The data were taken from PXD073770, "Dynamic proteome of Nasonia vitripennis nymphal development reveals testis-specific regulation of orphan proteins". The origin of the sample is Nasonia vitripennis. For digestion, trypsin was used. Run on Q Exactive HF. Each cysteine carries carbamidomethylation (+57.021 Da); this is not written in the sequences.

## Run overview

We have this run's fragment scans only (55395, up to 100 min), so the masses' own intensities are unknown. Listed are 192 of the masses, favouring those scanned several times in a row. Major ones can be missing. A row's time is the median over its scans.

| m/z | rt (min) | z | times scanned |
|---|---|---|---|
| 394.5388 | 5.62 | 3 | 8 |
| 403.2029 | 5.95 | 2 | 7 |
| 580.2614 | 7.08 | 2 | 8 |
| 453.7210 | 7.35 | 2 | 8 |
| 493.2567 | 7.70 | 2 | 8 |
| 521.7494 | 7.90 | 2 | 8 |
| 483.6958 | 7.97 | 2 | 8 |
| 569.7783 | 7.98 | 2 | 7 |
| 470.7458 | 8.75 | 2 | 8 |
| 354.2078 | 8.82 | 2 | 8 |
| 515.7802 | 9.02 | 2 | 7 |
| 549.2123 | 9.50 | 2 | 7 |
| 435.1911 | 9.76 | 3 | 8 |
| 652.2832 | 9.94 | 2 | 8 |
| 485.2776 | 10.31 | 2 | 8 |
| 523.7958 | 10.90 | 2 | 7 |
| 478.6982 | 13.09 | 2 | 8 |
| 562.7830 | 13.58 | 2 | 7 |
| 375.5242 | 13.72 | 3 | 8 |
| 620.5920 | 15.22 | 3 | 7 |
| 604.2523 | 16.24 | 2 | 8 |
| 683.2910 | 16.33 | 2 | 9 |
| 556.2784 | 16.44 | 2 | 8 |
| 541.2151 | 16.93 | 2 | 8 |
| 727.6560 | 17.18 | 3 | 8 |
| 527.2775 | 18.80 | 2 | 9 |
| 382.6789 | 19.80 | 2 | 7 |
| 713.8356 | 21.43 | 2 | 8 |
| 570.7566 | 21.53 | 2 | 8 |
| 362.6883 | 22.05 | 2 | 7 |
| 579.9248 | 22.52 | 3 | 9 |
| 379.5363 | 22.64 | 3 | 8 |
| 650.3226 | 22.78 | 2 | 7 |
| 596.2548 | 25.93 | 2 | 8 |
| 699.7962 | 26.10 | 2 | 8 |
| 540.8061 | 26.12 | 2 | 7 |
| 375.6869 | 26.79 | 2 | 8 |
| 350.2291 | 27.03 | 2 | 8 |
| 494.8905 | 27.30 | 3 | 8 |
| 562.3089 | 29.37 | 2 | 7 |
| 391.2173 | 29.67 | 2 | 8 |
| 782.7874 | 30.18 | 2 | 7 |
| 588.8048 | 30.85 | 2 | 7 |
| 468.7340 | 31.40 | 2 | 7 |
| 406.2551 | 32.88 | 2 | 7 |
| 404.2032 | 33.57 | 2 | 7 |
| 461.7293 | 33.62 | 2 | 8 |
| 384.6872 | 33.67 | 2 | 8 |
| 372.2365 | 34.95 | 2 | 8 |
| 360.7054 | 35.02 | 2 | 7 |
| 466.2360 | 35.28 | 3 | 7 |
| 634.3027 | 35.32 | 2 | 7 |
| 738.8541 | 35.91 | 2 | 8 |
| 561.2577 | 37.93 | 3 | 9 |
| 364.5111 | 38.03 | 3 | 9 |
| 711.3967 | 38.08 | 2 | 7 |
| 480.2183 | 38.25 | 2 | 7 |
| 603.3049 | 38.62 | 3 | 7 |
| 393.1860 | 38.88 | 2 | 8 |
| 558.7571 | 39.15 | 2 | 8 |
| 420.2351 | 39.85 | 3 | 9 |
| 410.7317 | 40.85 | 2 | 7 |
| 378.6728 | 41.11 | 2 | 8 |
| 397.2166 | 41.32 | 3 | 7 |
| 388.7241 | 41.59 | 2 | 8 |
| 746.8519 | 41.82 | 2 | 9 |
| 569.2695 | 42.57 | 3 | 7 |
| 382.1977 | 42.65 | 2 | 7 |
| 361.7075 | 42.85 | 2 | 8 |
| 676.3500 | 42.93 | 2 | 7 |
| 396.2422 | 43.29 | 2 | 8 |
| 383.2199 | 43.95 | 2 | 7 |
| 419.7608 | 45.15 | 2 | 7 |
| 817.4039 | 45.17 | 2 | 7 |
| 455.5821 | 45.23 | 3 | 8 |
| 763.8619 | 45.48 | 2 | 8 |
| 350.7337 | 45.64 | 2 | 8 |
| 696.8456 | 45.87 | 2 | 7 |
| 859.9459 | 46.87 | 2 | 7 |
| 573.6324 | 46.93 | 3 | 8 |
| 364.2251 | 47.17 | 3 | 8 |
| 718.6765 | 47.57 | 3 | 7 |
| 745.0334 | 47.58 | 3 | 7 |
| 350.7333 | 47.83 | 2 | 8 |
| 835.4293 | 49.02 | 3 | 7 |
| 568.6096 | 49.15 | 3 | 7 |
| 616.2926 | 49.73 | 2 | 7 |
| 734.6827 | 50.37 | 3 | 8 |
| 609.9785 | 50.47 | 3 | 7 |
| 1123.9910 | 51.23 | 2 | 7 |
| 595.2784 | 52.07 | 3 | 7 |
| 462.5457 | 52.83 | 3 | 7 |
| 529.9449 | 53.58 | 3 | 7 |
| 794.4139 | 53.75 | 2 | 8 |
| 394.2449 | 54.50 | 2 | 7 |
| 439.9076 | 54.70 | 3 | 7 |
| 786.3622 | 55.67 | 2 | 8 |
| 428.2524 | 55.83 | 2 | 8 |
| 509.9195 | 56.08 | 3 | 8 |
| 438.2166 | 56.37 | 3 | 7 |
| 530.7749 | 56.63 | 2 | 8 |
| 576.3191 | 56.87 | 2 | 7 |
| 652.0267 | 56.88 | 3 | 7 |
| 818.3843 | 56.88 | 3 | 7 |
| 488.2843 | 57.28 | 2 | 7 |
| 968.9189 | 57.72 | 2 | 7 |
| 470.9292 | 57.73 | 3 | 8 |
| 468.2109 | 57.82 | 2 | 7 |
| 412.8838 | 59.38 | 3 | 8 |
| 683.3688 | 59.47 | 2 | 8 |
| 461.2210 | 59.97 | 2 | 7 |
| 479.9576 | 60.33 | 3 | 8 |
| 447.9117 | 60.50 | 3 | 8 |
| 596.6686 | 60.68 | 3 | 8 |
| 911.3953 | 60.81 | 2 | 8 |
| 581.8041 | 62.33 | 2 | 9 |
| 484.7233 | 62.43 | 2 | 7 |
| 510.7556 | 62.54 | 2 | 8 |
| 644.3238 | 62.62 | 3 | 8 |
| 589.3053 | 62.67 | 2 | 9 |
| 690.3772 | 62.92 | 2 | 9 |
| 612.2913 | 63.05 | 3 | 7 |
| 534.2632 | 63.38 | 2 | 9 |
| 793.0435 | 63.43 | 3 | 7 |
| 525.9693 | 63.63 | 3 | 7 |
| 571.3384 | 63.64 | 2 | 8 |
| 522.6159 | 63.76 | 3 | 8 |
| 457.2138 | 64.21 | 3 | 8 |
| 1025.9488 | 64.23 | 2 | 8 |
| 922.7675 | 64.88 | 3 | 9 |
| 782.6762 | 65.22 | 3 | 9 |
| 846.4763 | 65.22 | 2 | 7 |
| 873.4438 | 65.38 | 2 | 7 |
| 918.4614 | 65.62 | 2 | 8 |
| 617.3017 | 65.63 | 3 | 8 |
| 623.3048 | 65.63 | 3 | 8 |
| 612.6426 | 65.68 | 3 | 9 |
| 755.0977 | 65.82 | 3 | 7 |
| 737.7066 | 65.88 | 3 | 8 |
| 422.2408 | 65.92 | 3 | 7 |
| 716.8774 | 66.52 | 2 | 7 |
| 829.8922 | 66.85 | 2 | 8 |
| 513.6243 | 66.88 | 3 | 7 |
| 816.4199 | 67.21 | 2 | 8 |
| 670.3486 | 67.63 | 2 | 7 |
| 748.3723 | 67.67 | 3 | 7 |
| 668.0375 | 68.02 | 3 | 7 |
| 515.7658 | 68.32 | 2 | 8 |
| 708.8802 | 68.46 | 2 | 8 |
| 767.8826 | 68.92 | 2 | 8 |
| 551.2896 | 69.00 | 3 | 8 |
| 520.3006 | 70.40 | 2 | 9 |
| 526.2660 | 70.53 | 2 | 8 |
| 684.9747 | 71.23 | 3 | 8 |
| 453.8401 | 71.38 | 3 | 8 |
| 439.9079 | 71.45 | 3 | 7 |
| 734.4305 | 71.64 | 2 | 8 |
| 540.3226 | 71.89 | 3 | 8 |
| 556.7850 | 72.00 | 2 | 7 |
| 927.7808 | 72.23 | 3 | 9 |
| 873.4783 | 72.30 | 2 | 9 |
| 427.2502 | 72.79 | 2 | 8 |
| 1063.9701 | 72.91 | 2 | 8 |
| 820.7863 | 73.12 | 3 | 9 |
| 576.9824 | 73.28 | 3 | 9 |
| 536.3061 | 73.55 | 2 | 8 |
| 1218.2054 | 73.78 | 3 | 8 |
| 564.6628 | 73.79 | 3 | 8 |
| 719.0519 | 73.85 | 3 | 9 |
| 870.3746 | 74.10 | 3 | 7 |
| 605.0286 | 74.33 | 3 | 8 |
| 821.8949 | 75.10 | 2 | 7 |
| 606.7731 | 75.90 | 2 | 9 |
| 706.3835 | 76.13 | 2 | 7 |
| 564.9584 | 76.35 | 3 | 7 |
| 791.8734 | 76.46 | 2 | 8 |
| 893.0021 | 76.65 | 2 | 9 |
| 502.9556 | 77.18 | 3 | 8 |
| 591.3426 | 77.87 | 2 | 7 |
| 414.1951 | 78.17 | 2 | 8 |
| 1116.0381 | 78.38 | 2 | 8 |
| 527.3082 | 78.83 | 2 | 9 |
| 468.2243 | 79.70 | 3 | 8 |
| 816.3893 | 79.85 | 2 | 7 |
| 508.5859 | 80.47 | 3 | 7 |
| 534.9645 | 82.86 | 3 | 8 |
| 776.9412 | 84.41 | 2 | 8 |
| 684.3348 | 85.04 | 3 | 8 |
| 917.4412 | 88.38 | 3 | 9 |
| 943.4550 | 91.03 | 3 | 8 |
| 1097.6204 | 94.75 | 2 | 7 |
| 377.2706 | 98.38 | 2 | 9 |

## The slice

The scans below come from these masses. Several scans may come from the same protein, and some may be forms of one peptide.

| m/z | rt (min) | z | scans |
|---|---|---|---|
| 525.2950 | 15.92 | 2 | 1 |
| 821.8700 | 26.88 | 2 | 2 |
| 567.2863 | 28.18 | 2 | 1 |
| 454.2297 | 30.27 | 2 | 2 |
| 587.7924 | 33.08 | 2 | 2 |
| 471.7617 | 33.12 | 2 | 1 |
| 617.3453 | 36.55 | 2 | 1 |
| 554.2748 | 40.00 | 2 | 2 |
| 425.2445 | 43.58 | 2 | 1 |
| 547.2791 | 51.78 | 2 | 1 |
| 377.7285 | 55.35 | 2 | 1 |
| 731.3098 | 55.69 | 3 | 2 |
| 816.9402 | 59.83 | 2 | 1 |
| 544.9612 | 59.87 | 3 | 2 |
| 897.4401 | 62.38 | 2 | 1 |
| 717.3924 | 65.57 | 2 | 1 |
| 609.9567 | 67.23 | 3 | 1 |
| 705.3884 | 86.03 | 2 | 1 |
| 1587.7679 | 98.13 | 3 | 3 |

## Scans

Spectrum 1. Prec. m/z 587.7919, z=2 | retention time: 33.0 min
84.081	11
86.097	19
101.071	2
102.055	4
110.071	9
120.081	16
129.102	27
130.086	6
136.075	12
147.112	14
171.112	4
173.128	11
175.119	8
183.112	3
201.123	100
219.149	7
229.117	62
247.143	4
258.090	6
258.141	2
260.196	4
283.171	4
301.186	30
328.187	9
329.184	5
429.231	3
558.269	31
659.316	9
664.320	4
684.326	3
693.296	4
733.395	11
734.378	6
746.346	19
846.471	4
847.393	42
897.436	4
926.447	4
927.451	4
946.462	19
Peak assignments: 147.112 [y1 +K]; 301.186 [y3 +PG]; 558.269 [y5 +PC]; 659.316 [y6 +T]; 746.346 [y7 +S]; 847.393 [y8 +T]; 946.462 [y9 +V]; 229.117 [b2 +DI]; 328.187 [b3 +V]; 429.231 [b4 +T]; 129.102 [y1-H2O]; 130.086 [y1-NH3]; 201.123 [a2]; 258.090 [PC internal]; 84.081 [Imm-K-NH3]; 86.097 [Imm-L/I]
Possible peptides:
* DIVTSTPCPGK | 99%
From: Uncharacterized protein (A0A7M7LJY4)

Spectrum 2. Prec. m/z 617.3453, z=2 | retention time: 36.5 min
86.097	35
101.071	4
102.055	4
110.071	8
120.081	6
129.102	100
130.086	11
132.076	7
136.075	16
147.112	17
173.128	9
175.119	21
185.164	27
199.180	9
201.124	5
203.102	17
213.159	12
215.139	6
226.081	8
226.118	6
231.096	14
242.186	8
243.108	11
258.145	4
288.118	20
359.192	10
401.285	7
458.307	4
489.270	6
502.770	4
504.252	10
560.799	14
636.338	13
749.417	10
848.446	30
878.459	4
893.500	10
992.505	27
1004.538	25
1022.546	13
Peak assignments: 147.112 [y1 +K]; 489.270 [y4 +NVE]; 636.338 [y5 +F]; 749.417 [y6 +I]; 878.459 [y7 +E]; 992.505 [y8 +N]; 560.799 [y9^2 +K]; 242.186 [b2 +IK]; 129.102 [y1-H2O]; 130.086 [y1-NH3]; 258.145 [y2-H2O]; 86.097 [Imm-L/I]; 102.055 [Imm-E]; 120.081 [Imm-F]
Possible peptides:
* IKNEIFNVEK | 99%
From: Tektin (A0A7M7J286)
Apparently also in the isolation window: TEGVSTSDIVAR (2+), giving 175.119 [y1]; 231.096 [b2]; 288.118 [b3]; 458.307 [y4]; 848.446 [y8]; 1004.538 [y10]

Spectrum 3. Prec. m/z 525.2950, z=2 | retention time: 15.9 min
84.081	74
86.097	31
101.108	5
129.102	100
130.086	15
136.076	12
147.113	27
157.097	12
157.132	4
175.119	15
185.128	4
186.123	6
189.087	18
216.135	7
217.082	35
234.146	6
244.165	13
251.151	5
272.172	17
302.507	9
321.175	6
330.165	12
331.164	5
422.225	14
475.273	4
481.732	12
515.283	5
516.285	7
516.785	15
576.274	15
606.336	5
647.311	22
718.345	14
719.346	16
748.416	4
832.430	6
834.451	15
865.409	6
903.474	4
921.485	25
Peak assignments: 147.113 [y1 +K]; 234.146 [y2 +S]; 321.175 [y3 +S]; 422.225 [y4 +T]; 606.336 [y6 +AI]; 834.451 [y8 +DL]; 921.485 [y9 +S]; 216.135 [b2 +KS]; 331.164 [b3 +D]; 515.283 [b5 +LA]; 903.474 [b9]; 129.102 [y1-H2O]; 130.086 [y1-NH3]; 101.108 [a1]; 516.285 [prec-H2O^2]; 516.785 [prec-NH3^2]; 84.081 [Imm-K-NH3]; 86.097 [Imm-L/I]
Possible peptides:
* KSDLAITSSK | 99%
From: Tektin (A0A7M7J286)
Apparently also in the isolation window: SELAASENAR (2+), giving 175.119 [y1]; 217.082 [b2]; 330.165 [b3]; 576.274 [y5]; 647.311 [y6]; 718.345 [y7]

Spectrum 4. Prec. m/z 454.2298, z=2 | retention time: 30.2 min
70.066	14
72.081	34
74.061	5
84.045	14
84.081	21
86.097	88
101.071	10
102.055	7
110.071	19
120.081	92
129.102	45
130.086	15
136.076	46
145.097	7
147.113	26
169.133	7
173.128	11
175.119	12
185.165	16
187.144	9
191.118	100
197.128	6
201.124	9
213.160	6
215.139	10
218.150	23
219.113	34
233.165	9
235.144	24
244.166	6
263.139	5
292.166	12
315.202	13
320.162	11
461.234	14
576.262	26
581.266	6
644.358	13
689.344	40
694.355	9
Peak assignments: 147.113 [y1 +K]; 218.150 [y2 +A]; 461.234 [y4 +NE]; 576.262 [y5 +D]; 689.344 [y6 +L]; 219.113 [b2 +AF]; 129.102 [y1-H2O]; 130.086 [y1-NH3]; 201.124 [y2-NH3]; 191.118 [a2]; 84.045 [Imm-E-H2O]; 84.081 [Imm-K-NH3]; 86.097 [Imm-L/I]; 102.055 [Imm-E]; 120.081 [Imm-F]
Possible peptides:
* AFLDNEAK | 99%
From: 6-phosphogluconate dehydrogenase, decarboxylating (100120510, A0A7M7GBH5)

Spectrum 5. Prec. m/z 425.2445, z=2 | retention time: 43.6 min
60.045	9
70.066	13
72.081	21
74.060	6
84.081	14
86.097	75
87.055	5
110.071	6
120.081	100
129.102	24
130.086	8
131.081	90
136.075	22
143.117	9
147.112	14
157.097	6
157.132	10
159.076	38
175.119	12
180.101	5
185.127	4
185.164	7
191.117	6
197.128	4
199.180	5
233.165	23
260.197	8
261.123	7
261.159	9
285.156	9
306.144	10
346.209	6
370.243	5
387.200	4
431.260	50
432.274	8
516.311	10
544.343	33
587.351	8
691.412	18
Peak assignments: 147.112 [y1 +K]; 260.197 [y2 +I]; 431.260 [y4 +GN]; 544.343 [y5 +L]; 691.412 [y6 +F]; 346.209 [y6^2]; 159.076 [b2 +SA]; 306.144 [b3 +F]; 129.102 [y1-H2O]; 130.086 [y1-NH3]; 60.045 [a1]; 131.081 [a2]; 233.165 [FL-CO internal]; 261.159 [FL internal]; 285.156 [LGN internal]; 84.081 [Imm-K-NH3]; 86.097 [Imm-L/I]; 87.055 [Imm-N]; 120.081 [Imm-F]
Possible peptides:
* SAFLGNIK | 99%
From: 6-phosphogluconate dehydrogenase, decarboxylating (100120510, A0A7M7GBH5)

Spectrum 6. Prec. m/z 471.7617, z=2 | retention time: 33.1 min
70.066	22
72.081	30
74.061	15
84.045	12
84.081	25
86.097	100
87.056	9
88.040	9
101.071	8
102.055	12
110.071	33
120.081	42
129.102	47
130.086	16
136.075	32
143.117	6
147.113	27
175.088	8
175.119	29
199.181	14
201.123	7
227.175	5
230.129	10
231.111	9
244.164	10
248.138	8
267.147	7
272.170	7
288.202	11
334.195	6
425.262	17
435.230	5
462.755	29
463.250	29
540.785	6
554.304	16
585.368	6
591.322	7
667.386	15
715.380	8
Peak assignments: 175.119 [y1 +R]; 288.202 [y2 +L]; 425.262 [y3 +H]; 554.304 [y4 +E]; 667.386 [y5 +L]; 334.195 [y5^2]; 101.071 [a1]; 248.138 [a2]; 462.755 [prec-H2O^2]; 463.250 [prec-NH3^2]; 84.045 [Imm-E-H2O]; 86.097 [Imm-L/I]; 102.055 [Imm-E]; 110.071 [Imm-H]; 120.081 [Imm-F]
Possible peptides:
* QFLEHLR | 99%
From: 6-phosphogluconate dehydrogenase, decarboxylating (100120510, A0A7M7GBH5)

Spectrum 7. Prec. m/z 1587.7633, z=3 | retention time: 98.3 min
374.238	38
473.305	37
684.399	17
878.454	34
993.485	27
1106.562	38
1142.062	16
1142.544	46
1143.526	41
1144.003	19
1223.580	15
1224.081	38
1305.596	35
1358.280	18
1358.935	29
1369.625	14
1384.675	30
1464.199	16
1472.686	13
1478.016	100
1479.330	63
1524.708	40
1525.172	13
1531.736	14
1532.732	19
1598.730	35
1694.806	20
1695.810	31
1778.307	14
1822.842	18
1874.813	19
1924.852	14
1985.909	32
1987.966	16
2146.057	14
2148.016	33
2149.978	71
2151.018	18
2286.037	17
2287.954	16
Peak assignments: no ion series assigned
Possible peptides: no peptide assigned

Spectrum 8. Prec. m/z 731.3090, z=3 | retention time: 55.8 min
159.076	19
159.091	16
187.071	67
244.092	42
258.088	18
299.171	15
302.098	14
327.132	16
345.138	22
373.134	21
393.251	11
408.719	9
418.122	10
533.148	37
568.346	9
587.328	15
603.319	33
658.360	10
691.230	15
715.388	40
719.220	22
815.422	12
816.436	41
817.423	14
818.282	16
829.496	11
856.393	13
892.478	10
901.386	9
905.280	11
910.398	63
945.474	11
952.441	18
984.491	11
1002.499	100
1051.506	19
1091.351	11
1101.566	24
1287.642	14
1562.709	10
Peak assignments: 393.251 [y3 +FVK]; 587.328 [y5 +GH]; 658.360 [y6 +A]; 715.388 [y7 +G]; 816.436 [y8 +T]; 408.719 [y8^2]; 945.474 [y9 +E]; 1002.499 [y10 +G]; 1101.566 [y11 +V]; 1287.642 [y12 +W]; 1562.709 [y14 +CD]; 910.398 [y16^2 +PC]; 187.071 [b2 +AD]; 244.092 [b3 +G]; 373.134 [b4 +E]; 905.280 [b8]; 1091.351 [b9 +W]; 984.491 [y10-H2O]; 901.386 [y16-H2O^2]; 159.076 [a2]; 345.138 [a4]; 258.088 [PC internal]; 302.098 [DGE internal]; 418.122 [PCC internal]; 533.148 [PCCD internal]; 159.091 [Imm-W]
Possible peptides:
* ADGEPCCDWVGETGAGHFVK | 99%
From: 6-phosphogluconate dehydrogenase, decarboxylating (100120510, A0A7M7GBH5)

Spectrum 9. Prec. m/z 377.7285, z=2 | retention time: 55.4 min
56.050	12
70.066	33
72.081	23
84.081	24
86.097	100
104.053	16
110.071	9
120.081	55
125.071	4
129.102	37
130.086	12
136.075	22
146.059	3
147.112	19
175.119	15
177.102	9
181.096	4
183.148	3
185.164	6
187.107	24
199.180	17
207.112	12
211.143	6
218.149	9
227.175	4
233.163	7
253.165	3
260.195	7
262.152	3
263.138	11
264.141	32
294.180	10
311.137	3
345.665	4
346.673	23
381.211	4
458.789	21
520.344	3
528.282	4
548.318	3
Peak assignments: no ion series assigned
Possible peptides: not identified

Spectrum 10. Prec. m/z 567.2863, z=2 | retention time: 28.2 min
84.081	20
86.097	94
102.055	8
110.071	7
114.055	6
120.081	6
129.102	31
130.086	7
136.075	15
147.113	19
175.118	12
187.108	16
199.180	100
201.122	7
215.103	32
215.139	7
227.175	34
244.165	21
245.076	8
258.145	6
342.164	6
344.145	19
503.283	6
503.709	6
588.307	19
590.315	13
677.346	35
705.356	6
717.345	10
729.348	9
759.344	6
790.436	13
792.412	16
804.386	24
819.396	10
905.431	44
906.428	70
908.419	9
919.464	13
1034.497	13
Peak assignments: 147.113 [y1 +K]; 503.283 [y4 +VQE]; 590.315 [y5 +S]; 677.346 [y6 +S]; 790.436 [y7 +L]; 919.464 [y8 +E]; 1034.497 [y9 +D]; 215.103 [b2 +VD]; 344.145 [b3 +E]; 129.102 [y1-H2O]; 130.086 [y1-NH3]; 258.145 [y2-H2O]; 187.108 [a2]; 84.081 [Imm-K-NH3]; 86.097 [Imm-L/I]; 102.055 [Imm-E]
Possible peptides:
* VDELSSVQEK | 99%
From: Tektin (A0A7M7J286)

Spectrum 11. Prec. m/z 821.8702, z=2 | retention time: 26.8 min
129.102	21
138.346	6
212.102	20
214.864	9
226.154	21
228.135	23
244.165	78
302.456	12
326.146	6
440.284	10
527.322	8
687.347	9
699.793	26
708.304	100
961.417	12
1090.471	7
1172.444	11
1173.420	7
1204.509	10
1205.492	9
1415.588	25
Peak assignments: 244.165 [y2 +PK]; 440.284 [y4 +PV]; 527.322 [y5 +S]; 687.347 [y6 +C]; 961.417 [y8 +CN]; 1090.471 [y9 +E]; 1204.509 [y10 +N]; 1415.588 [y12 +PN]; 708.304 [y12^2]; 228.135 [b2 +LN]; 129.102 [y1-H2O]; 226.154 [y2-H2O]; 699.793 [y12-NH3^2]; 212.102 [NP internal]; 326.146 [NPN internal]
Possible peptides:
* LNPNNECNCSPVPK | 99%
From: Uncharacterized protein (A0A7M7LJY4)

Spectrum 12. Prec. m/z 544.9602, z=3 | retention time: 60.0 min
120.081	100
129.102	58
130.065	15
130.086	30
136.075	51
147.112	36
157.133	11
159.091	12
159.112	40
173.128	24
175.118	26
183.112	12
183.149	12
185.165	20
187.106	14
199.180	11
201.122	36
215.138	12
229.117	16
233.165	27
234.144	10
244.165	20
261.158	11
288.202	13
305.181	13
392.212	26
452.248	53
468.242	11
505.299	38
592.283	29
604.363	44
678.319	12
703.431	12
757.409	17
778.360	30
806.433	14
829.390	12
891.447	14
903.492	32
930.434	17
Peak assignments: 147.112 [y1 +K]; 234.144 [y2 +S]; 305.181 [y3 +A]; 392.212 [y4 +S]; 505.299 [y5 +I]; 604.363 [y6 +V]; 703.431 [y7 +V]; 930.434 [b8]; 129.102 [y1-H2O]; 130.086 [y1-NH3]; 468.242 [b4-H2O]
Possible peptides:
* EKLDSLDEVVISASK | 99%
From: RIIa domain-containing protein (A0A7M7Q791)

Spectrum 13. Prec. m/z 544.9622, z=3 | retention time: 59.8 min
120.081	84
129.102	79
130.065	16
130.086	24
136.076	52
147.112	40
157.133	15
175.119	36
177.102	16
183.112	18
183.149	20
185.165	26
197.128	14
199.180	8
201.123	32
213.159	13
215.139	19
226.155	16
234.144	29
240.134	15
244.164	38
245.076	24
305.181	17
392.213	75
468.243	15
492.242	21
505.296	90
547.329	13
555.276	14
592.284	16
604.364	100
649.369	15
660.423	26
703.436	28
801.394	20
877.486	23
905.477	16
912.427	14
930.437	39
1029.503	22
Same precursor as scan 12 and at about the same time. The peaks in common include scan 12's b8, y1, y2, y3, y4, y5, y6 and y7.
Peak assignments: 147.112 [y1 +K]; 234.144 [y2 +S]; 305.181 [y3 +A]; 392.213 [y4 +S]; 505.296 [y5 +I]; 604.364 [y6 +V]; 703.436 [y7 +V]; 801.394 [b7]; 930.437 [b8 +E]; 1029.503 [b9 +V]; 129.102 [y1-H2O]; 130.086 [y1-NH3]; 240.134 [b2-H2O]; 468.243 [b4-H2O]; 555.276 [b5-H2O]; 912.427 [b8-H2O]; 183.112 [SL-H2O internal]; 185.165 [VI-CO internal]; 201.123 [SL internal]; 213.159 [VI internal]; 245.076 [DE internal]
Possible peptides:
* EKLDSLDEVVISASK | 99%
From: RIIa domain-containing protein (A0A7M7Q791)

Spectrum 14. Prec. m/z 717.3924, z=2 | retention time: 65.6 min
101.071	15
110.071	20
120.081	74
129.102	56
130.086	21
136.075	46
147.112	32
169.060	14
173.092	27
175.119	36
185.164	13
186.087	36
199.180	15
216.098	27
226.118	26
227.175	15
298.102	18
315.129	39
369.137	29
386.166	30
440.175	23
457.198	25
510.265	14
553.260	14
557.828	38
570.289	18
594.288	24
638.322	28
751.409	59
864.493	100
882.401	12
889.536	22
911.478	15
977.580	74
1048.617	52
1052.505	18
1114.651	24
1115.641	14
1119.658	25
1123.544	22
Peak assignments: 175.119 [y1 +R]; 510.265 [y4 +TAY]; 638.322 [y5 +Q]; 751.409 [y6 +I]; 864.493 [y7 +I]; 977.580 [y8 +I]; 1048.617 [y9 +A]; 1119.658 [y10 +A]; 186.087 [b2 +AN]; 315.129 [b3 +E]; 386.166 [b4 +A]; 457.198 [b5 +A]; 570.289 [b6 +I]; 169.060 [b2-NH3]; 298.102 [b3-NH3]; 369.137 [b4-NH3]; 440.175 [b5-NH3]; 553.260 [b6-NH3]; 173.092 [TA internal]; 199.180 [II-CO internal]; 227.175 [II internal]; 101.071 [Imm-Q]; 136.075 [Imm-Y]
Possible peptides:
* ANEAAIIIQTAYR | 99%
From: RIIa domain-containing protein (A0A7M7Q791)

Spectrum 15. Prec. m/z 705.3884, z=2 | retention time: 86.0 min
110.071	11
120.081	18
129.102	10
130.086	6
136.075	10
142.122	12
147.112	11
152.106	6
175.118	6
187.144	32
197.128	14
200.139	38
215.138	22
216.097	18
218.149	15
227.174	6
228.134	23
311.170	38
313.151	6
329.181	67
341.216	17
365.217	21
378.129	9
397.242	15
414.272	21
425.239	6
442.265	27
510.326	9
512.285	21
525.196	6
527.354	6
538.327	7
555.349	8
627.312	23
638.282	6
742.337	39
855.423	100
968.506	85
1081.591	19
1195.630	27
Peak assignments: 147.112 [y1 +K]; 218.149 [y2 +A]; 365.217 [y3 +F]; 512.285 [y4 +F]; 627.312 [y5 +D]; 742.337 [y6 +D]; 855.423 [y7 +L]; 968.506 [y8 +L]; 1081.591 [y9 +L]; 1195.630 [y10 +N]; 215.138 [b2 +LT]; 329.181 [b3 +N]; 442.265 [b4 +L]; 555.349 [b5 +L]; 129.102 [y1-H2O]; 130.086 [y1-NH3]; 200.139 [y2-H2O]; 197.128 [b2-H2O]; 311.170 [b3-H2O]; 425.239 [b4-NH3]; 538.327 [b5-NH3]; 187.144 [a2]; 414.272 [a4]; 527.354 [a5]; 216.097 [TN internal]; 227.174 [LL internal]; 228.134 [NL internal]; 341.216 [NLL internal]; 378.129 [DDF internal]; 525.196 [DDFF internal]; 120.081 [Imm-F]
Possible peptides:
* LTNLLLDDFFAK | 99%
From: 6-phosphogluconate dehydrogenase, decarboxylating (100120510, A0A7M7GBH5)

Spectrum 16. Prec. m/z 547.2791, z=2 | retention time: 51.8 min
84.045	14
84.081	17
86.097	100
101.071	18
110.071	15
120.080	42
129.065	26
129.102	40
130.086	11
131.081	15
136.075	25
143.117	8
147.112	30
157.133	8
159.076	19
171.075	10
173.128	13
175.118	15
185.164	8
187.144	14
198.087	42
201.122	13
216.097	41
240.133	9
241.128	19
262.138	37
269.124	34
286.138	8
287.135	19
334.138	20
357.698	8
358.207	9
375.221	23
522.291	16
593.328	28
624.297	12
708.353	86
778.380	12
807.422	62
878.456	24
Peak assignments: 147.112 [y1 +K]; 262.138 [y2 +D]; 375.221 [y3 +I]; 522.291 [y4 +F]; 593.328 [y5 +A]; 708.353 [y6 +D]; 807.422 [y7 +V]; 878.456 [y8 +A]; 129.065 [b2 +AG]; 216.097 [b3 +S]; 287.135 [b4 +A]; 129.102 [y1-H2O]; 130.086 [y1-NH3]; 198.087 [b3-H2O]; 269.124 [b4-H2O]; 101.071 [a2]; 131.081 [SA-CO internal]; 159.076 [SA internal]; 286.138 [AVD internal]; 334.138 [DAF internal]; 84.081 [Imm-K-NH3]; 86.097 [Imm-L/I]; 120.080 [Imm-F]
Possible peptides:
* AGSAVDAFIDK | 99%
From: 6-phosphogluconate dehydrogenase, decarboxylating (100120510, A0A7M7GBH5)

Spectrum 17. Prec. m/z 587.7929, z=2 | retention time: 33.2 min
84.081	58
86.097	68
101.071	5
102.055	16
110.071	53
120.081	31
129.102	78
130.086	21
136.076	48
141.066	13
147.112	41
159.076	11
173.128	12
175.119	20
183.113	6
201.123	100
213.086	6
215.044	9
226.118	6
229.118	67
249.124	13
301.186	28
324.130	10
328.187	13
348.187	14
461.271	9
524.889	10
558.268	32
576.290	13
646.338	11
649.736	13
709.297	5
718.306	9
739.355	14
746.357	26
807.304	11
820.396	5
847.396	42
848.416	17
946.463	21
Same precursor as scan 1 and at about the same time. Recurring here: that scan's b2, b3, y1, y3, y5, y8 and y9.
Peak assignments: 147.112 [y1 +K]; 301.186 [y3 +PG]; 558.268 [y5 +PC]; 847.396 [y8 +TST]; 946.463 [y9 +V]; 229.118 [b2 +DI]; 328.187 [b3 +V]; 129.102 [y1-H2O]; 130.086 [y1-NH3]; 201.123 [a2]; 84.081 [Imm-K-NH3]; 86.097 [Imm-L/I]
Possible peptides:
* DIVTSTPCPGK | 99%
From: Uncharacterized protein (A0A7M7LJY4)

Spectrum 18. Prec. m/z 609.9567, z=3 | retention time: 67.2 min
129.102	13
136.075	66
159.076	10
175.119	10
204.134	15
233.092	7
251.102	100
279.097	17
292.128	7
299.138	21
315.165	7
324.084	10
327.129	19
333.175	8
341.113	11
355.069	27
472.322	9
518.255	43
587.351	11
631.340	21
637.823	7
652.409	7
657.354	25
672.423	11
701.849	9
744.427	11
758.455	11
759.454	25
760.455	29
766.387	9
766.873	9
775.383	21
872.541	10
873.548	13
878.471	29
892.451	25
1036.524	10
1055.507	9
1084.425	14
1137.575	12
Peak assignments: 204.134 [y2 +GK]; 333.175 [y3 +E]; 518.255 [y5 +GQ]; 631.340 [y6 +L]; 744.427 [y7 +L]; 1036.524 [y9 +YE]; 1137.575 [y10 +T]; 637.823 [y11^2 +H]; 701.849 [y13^2 +GA]; 775.383 [y14^2 +F]; 279.097 [b2 +DY]; 1084.425 [b9]; 129.102 [y1-H2O]; 315.165 [y3-H2O]; 766.387 [y14-H2O^2]; 766.873 [y14-NH3^2]; 251.102 [a2]; 136.075 [Imm-Y]
Possible peptides:
* DYFGAHTYELLGQEGK | 99%
From: 6-phosphogluconate dehydrogenase, decarboxylating (100120510, A0A7M7GBH5)

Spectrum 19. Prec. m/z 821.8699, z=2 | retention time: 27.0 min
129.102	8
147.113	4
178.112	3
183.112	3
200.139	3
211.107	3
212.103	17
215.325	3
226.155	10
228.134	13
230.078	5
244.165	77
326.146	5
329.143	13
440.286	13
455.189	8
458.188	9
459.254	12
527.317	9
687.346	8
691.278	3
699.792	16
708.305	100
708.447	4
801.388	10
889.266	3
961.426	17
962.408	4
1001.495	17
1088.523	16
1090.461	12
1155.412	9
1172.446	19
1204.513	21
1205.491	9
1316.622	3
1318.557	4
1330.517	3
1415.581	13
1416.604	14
Same precursor as scan 11 and at about the same time. The peaks in common include scan 11's y4, y5, y6, y8, y9, y10, y12 and y12^2.
Peak assignments: 147.113 [y1 +K]; 244.165 [y2 +P]; 440.286 [y4 +PV]; 527.317 [y5 +S]; 687.346 [y6 +C]; 801.388 [y7 +N]; 961.426 [y8 +C]; 1090.461 [y9 +E]; 1204.513 [y10 +N]; 1318.557 [y11 +N]; 1415.581 [y12 +P]; 708.305 [y12^2]; 228.134 [b2 +LN]; 129.102 [y1-H2O]; 226.155 [y2-H2O]; 699.792 [y12-NH3^2]; 211.107 [b2-NH3]; 200.139 [a2]; 212.103 [NP internal]; 326.146 [NPN internal]; 455.189 [PNNE internal]
Possible peptides:
* LNPNNECNCSPVPK | 99%
From: Uncharacterized protein (A0A7M7LJY4)

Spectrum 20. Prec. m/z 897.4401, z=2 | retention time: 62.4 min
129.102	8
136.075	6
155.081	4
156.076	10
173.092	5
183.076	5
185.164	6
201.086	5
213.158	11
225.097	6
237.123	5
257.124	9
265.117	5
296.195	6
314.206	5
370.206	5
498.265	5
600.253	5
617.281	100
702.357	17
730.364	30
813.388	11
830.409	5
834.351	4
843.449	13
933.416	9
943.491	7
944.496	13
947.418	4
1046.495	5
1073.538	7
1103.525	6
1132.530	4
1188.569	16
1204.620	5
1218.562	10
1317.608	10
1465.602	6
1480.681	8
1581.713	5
Peak assignments: 617.281 [y5]; 730.364 [y6 +I]; 843.449 [y7 +I]; 944.496 [y8 +T]; 1073.538 [y9 +E]; 1188.569 [y10 +D]; 1317.608 [y11 +E]; 1480.681 [y12 +Y]; 1581.713 [y13 +T]; 213.158 [b2 +VL]; 314.206 [b3 +T]; 600.253 [y5-NH3]; 296.195 [b3-H2O]; 933.416 [b8-H2O]; 1046.495 [b9-H2O]; 185.164 [a2]; 155.081 [PG internal]; 237.123 [TY-CO internal]; 265.117 [TY internal]; 136.075 [Imm-Y]
Possible peptides:
* VLTYEDETIIPGQCR | 99%
From: Uncharacterized protein (A0A7M7LJY4)

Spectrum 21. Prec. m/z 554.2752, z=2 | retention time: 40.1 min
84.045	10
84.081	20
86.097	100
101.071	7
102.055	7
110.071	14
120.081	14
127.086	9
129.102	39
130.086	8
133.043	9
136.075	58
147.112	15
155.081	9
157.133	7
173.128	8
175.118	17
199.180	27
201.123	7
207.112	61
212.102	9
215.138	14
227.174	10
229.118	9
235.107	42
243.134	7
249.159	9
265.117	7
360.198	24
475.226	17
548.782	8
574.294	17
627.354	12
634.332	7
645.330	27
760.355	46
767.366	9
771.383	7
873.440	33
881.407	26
Peak assignments: 175.118 [y1 +R]; 360.198 [y3 +GQ]; 475.226 [y4 +D]; 574.294 [y5 +V]; 645.330 [y6 +A]; 760.355 [y7 +D]; 873.440 [y8 +L]; 235.107 [b2 +AY]; 207.112 [a2]; 201.123 [LD-CO internal]; 229.118 [LD internal]; 84.045 [Imm-Q-NH3]; 86.097 [Imm-L/I]; 101.071 [Imm-Q]; 136.075 [Imm-Y]
Possible peptides:
* AYLDAVDGQR | 99%
From: RIIa domain-containing protein (A0A7M7Q791)

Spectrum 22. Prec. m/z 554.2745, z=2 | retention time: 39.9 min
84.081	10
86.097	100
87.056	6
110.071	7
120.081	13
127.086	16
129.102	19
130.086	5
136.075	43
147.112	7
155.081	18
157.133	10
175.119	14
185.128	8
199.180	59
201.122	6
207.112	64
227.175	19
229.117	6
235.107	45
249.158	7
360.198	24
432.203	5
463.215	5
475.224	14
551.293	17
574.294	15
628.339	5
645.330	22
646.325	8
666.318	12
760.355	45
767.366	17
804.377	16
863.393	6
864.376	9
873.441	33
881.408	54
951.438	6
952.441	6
The same precursor as scan 21 and at about the same time. Shared peaks include scan 21's b2, y1, y3, y4, y5, y6, y7 and y8.
Peak assignments: 175.119 [y1 +R]; 360.198 [y3 +GQ]; 475.224 [y4 +D]; 574.294 [y5 +V]; 645.330 [y6 +A]; 760.355 [y7 +D]; 873.441 [y8 +L]; 235.107 [b2 +AY]; 463.215 [b4 +LD]; 207.112 [a2]; 201.122 [LD-CO internal]; 229.117 [LD internal]; 86.097 [Imm-L/I]; 136.075 [Imm-Y]
Possible peptides:
* AYLDAVDGQR | 99%
From: RIIa domain-containing protein (A0A7M7Q791)

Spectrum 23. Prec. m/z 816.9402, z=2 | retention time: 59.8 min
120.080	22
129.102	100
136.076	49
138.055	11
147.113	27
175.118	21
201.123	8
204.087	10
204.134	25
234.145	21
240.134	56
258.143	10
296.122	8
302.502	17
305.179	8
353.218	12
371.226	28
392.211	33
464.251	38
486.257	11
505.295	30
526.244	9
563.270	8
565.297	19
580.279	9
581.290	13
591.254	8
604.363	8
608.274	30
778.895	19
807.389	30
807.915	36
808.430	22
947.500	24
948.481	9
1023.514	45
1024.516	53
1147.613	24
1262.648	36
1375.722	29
Same neutral mass as scan 13, in a different charge state and at about the same time. Shared peaks include scan 13's y1, y2, y3, y4, y5 and y6.
Peak assignments: 147.113 [y1 +K]; 234.145 [y2 +S]; 305.179 [y3 +A]; 392.211 [y4 +S]; 505.295 [y5 +I]; 604.363 [y6 +V]; 947.500 [y9 +DEV]; 1147.613 [y11 +SL]; 1262.648 [y12 +D]; 1375.722 [y13 +L]; 258.143 [b2 +EK]; 371.226 [b3 +L]; 486.257 [b4 +D]; 129.102 [y1-H2O]; 240.134 [b2-H2O]; 353.218 [b3-H2O]
Possible peptides:
* EKLDSLDEVVISASK | 99%
From: RIIa domain-containing protein (A0A7M7Q791)

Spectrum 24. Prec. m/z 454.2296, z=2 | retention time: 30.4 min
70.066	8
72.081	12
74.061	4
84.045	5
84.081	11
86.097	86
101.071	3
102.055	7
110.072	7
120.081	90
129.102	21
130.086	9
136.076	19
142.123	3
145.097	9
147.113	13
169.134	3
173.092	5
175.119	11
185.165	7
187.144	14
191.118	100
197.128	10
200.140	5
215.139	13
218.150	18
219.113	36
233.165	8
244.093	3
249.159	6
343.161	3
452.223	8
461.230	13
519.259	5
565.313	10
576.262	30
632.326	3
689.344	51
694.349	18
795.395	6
The same precursor as scan 4 and at about the same time. Shared peaks include scan 4's b2, y1, y2, y4, y5 and y6.
Peak assignments: 147.113 [y1 +K]; 218.150 [y2 +A]; 461.230 [y4 +NE]; 576.262 [y5 +D]; 689.344 [y6 +L]; 219.113 [b2 +AF]; 129.102 [y1-H2O]; 130.086 [y1-NH3]; 200.140 [y2-H2O]; 191.118 [a2]; 244.093 [NE internal]; 343.161 [LDN internal]; 84.045 [Imm-E-H2O]; 84.081 [Imm-K-NH3]; 86.097 [Imm-L/I]; 102.055 [Imm-E]; 120.081 [Imm-F]
Possible peptides:
* AFLDNEAK | 99%
From: 6-phosphogluconate dehydrogenase, decarboxylating (100120510, A0A7M7GBH5)

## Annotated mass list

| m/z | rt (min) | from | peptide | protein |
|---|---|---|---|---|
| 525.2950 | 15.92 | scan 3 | KSDLAITSSK | Tektin (A0A7M7J286) |
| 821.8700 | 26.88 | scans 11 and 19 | LNPNNECNCSPVPK | Uncharacterized protein (A0A7M7LJY4) |
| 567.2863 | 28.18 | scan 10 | VDELSSVQEK | Tektin (A0A7M7J286) |
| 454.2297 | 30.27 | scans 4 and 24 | AFLDNEAK | 6-phosphogluconate dehydrogenase, decarboxylating (A0A7M7GBH5) |
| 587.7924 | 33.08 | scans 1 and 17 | DIVTSTPCPGK | Uncharacterized protein (A0A7M7LJY4) |
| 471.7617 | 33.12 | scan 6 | QFLEHLR | 6-phosphogluconate dehydrogenase, decarboxylating (A0A7M7GBH5) |
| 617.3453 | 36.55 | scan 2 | IKNEIFNVEK | Tektin (A0A7M7J286) |
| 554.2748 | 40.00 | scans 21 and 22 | AYLDAVDGQR | RIIa domain-containing protein (A0A7M7Q791) |
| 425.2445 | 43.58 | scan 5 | SAFLGNIK | 6-phosphogluconate dehydrogenase, decarboxylating (A0A7M7GBH5) |
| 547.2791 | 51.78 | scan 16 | AGSAVDAFIDK | 6-phosphogluconate dehydrogenase, decarboxylating (A0A7M7GBH5) |
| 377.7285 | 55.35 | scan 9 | unassigned | - |
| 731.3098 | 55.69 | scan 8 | ADGEPCCDWVGETGAGHFVK | 6-phosphogluconate dehydrogenase, decarboxylating (A0A7M7GBH5) |
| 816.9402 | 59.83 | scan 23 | EKLDSLDEVVISASK | RIIa domain-containing protein (A0A7M7Q791) |
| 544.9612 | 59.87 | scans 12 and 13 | EKLDSLDEVVISASK | RIIa domain-containing protein (A0A7M7Q791) |
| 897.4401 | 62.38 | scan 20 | VLTYEDETIIPGQCR | Uncharacterized protein (A0A7M7LJY4) |
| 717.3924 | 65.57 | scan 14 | ANEAAIIIQTAYR | RIIa domain-containing protein (A0A7M7Q791) |
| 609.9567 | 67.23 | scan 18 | DYFGAHTYELLGQEGK | 6-phosphogluconate dehydrogenase, decarboxylating (A0A7M7GBH5) |
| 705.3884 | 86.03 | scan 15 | LTNLLLDDFFAK | 6-phosphogluconate dehydrogenase, decarboxylating (A0A7M7GBH5) |
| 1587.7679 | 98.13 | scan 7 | unassigned | - |

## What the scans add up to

- Scans 1, 11, 17, 19 and 20: 3 peptides of Uncharacterized protein (A0A7M7LJY4). These scans cover residues 49-63 and 189-213 of its 215 residues.
- Scans 2, 3 and 10: 3 peptides of Tektin (A0A7M7J286). These scans cover residues 187-196, 323-332 and 381-390 of its 455 residues.
- Scans 4, 5, 6, 8, 15, 16, 18 and 24: 7 peptides of 6-phosphogluconate dehydrogenase, decarboxylating (100120510, A0A7M7GBH5). These scans cover residues 43-50, 79-89, 166-185, 317-323, 369-376, 385-396 and 447-462 of its 482 residues.
- Scans 12, 13, 14, 21, 22 and 23: 3 peptides of RIIa domain-containing protein (A0A7M7Q791). These scans cover residues 101-110, 277-289 and 314-328 of its 448 residues.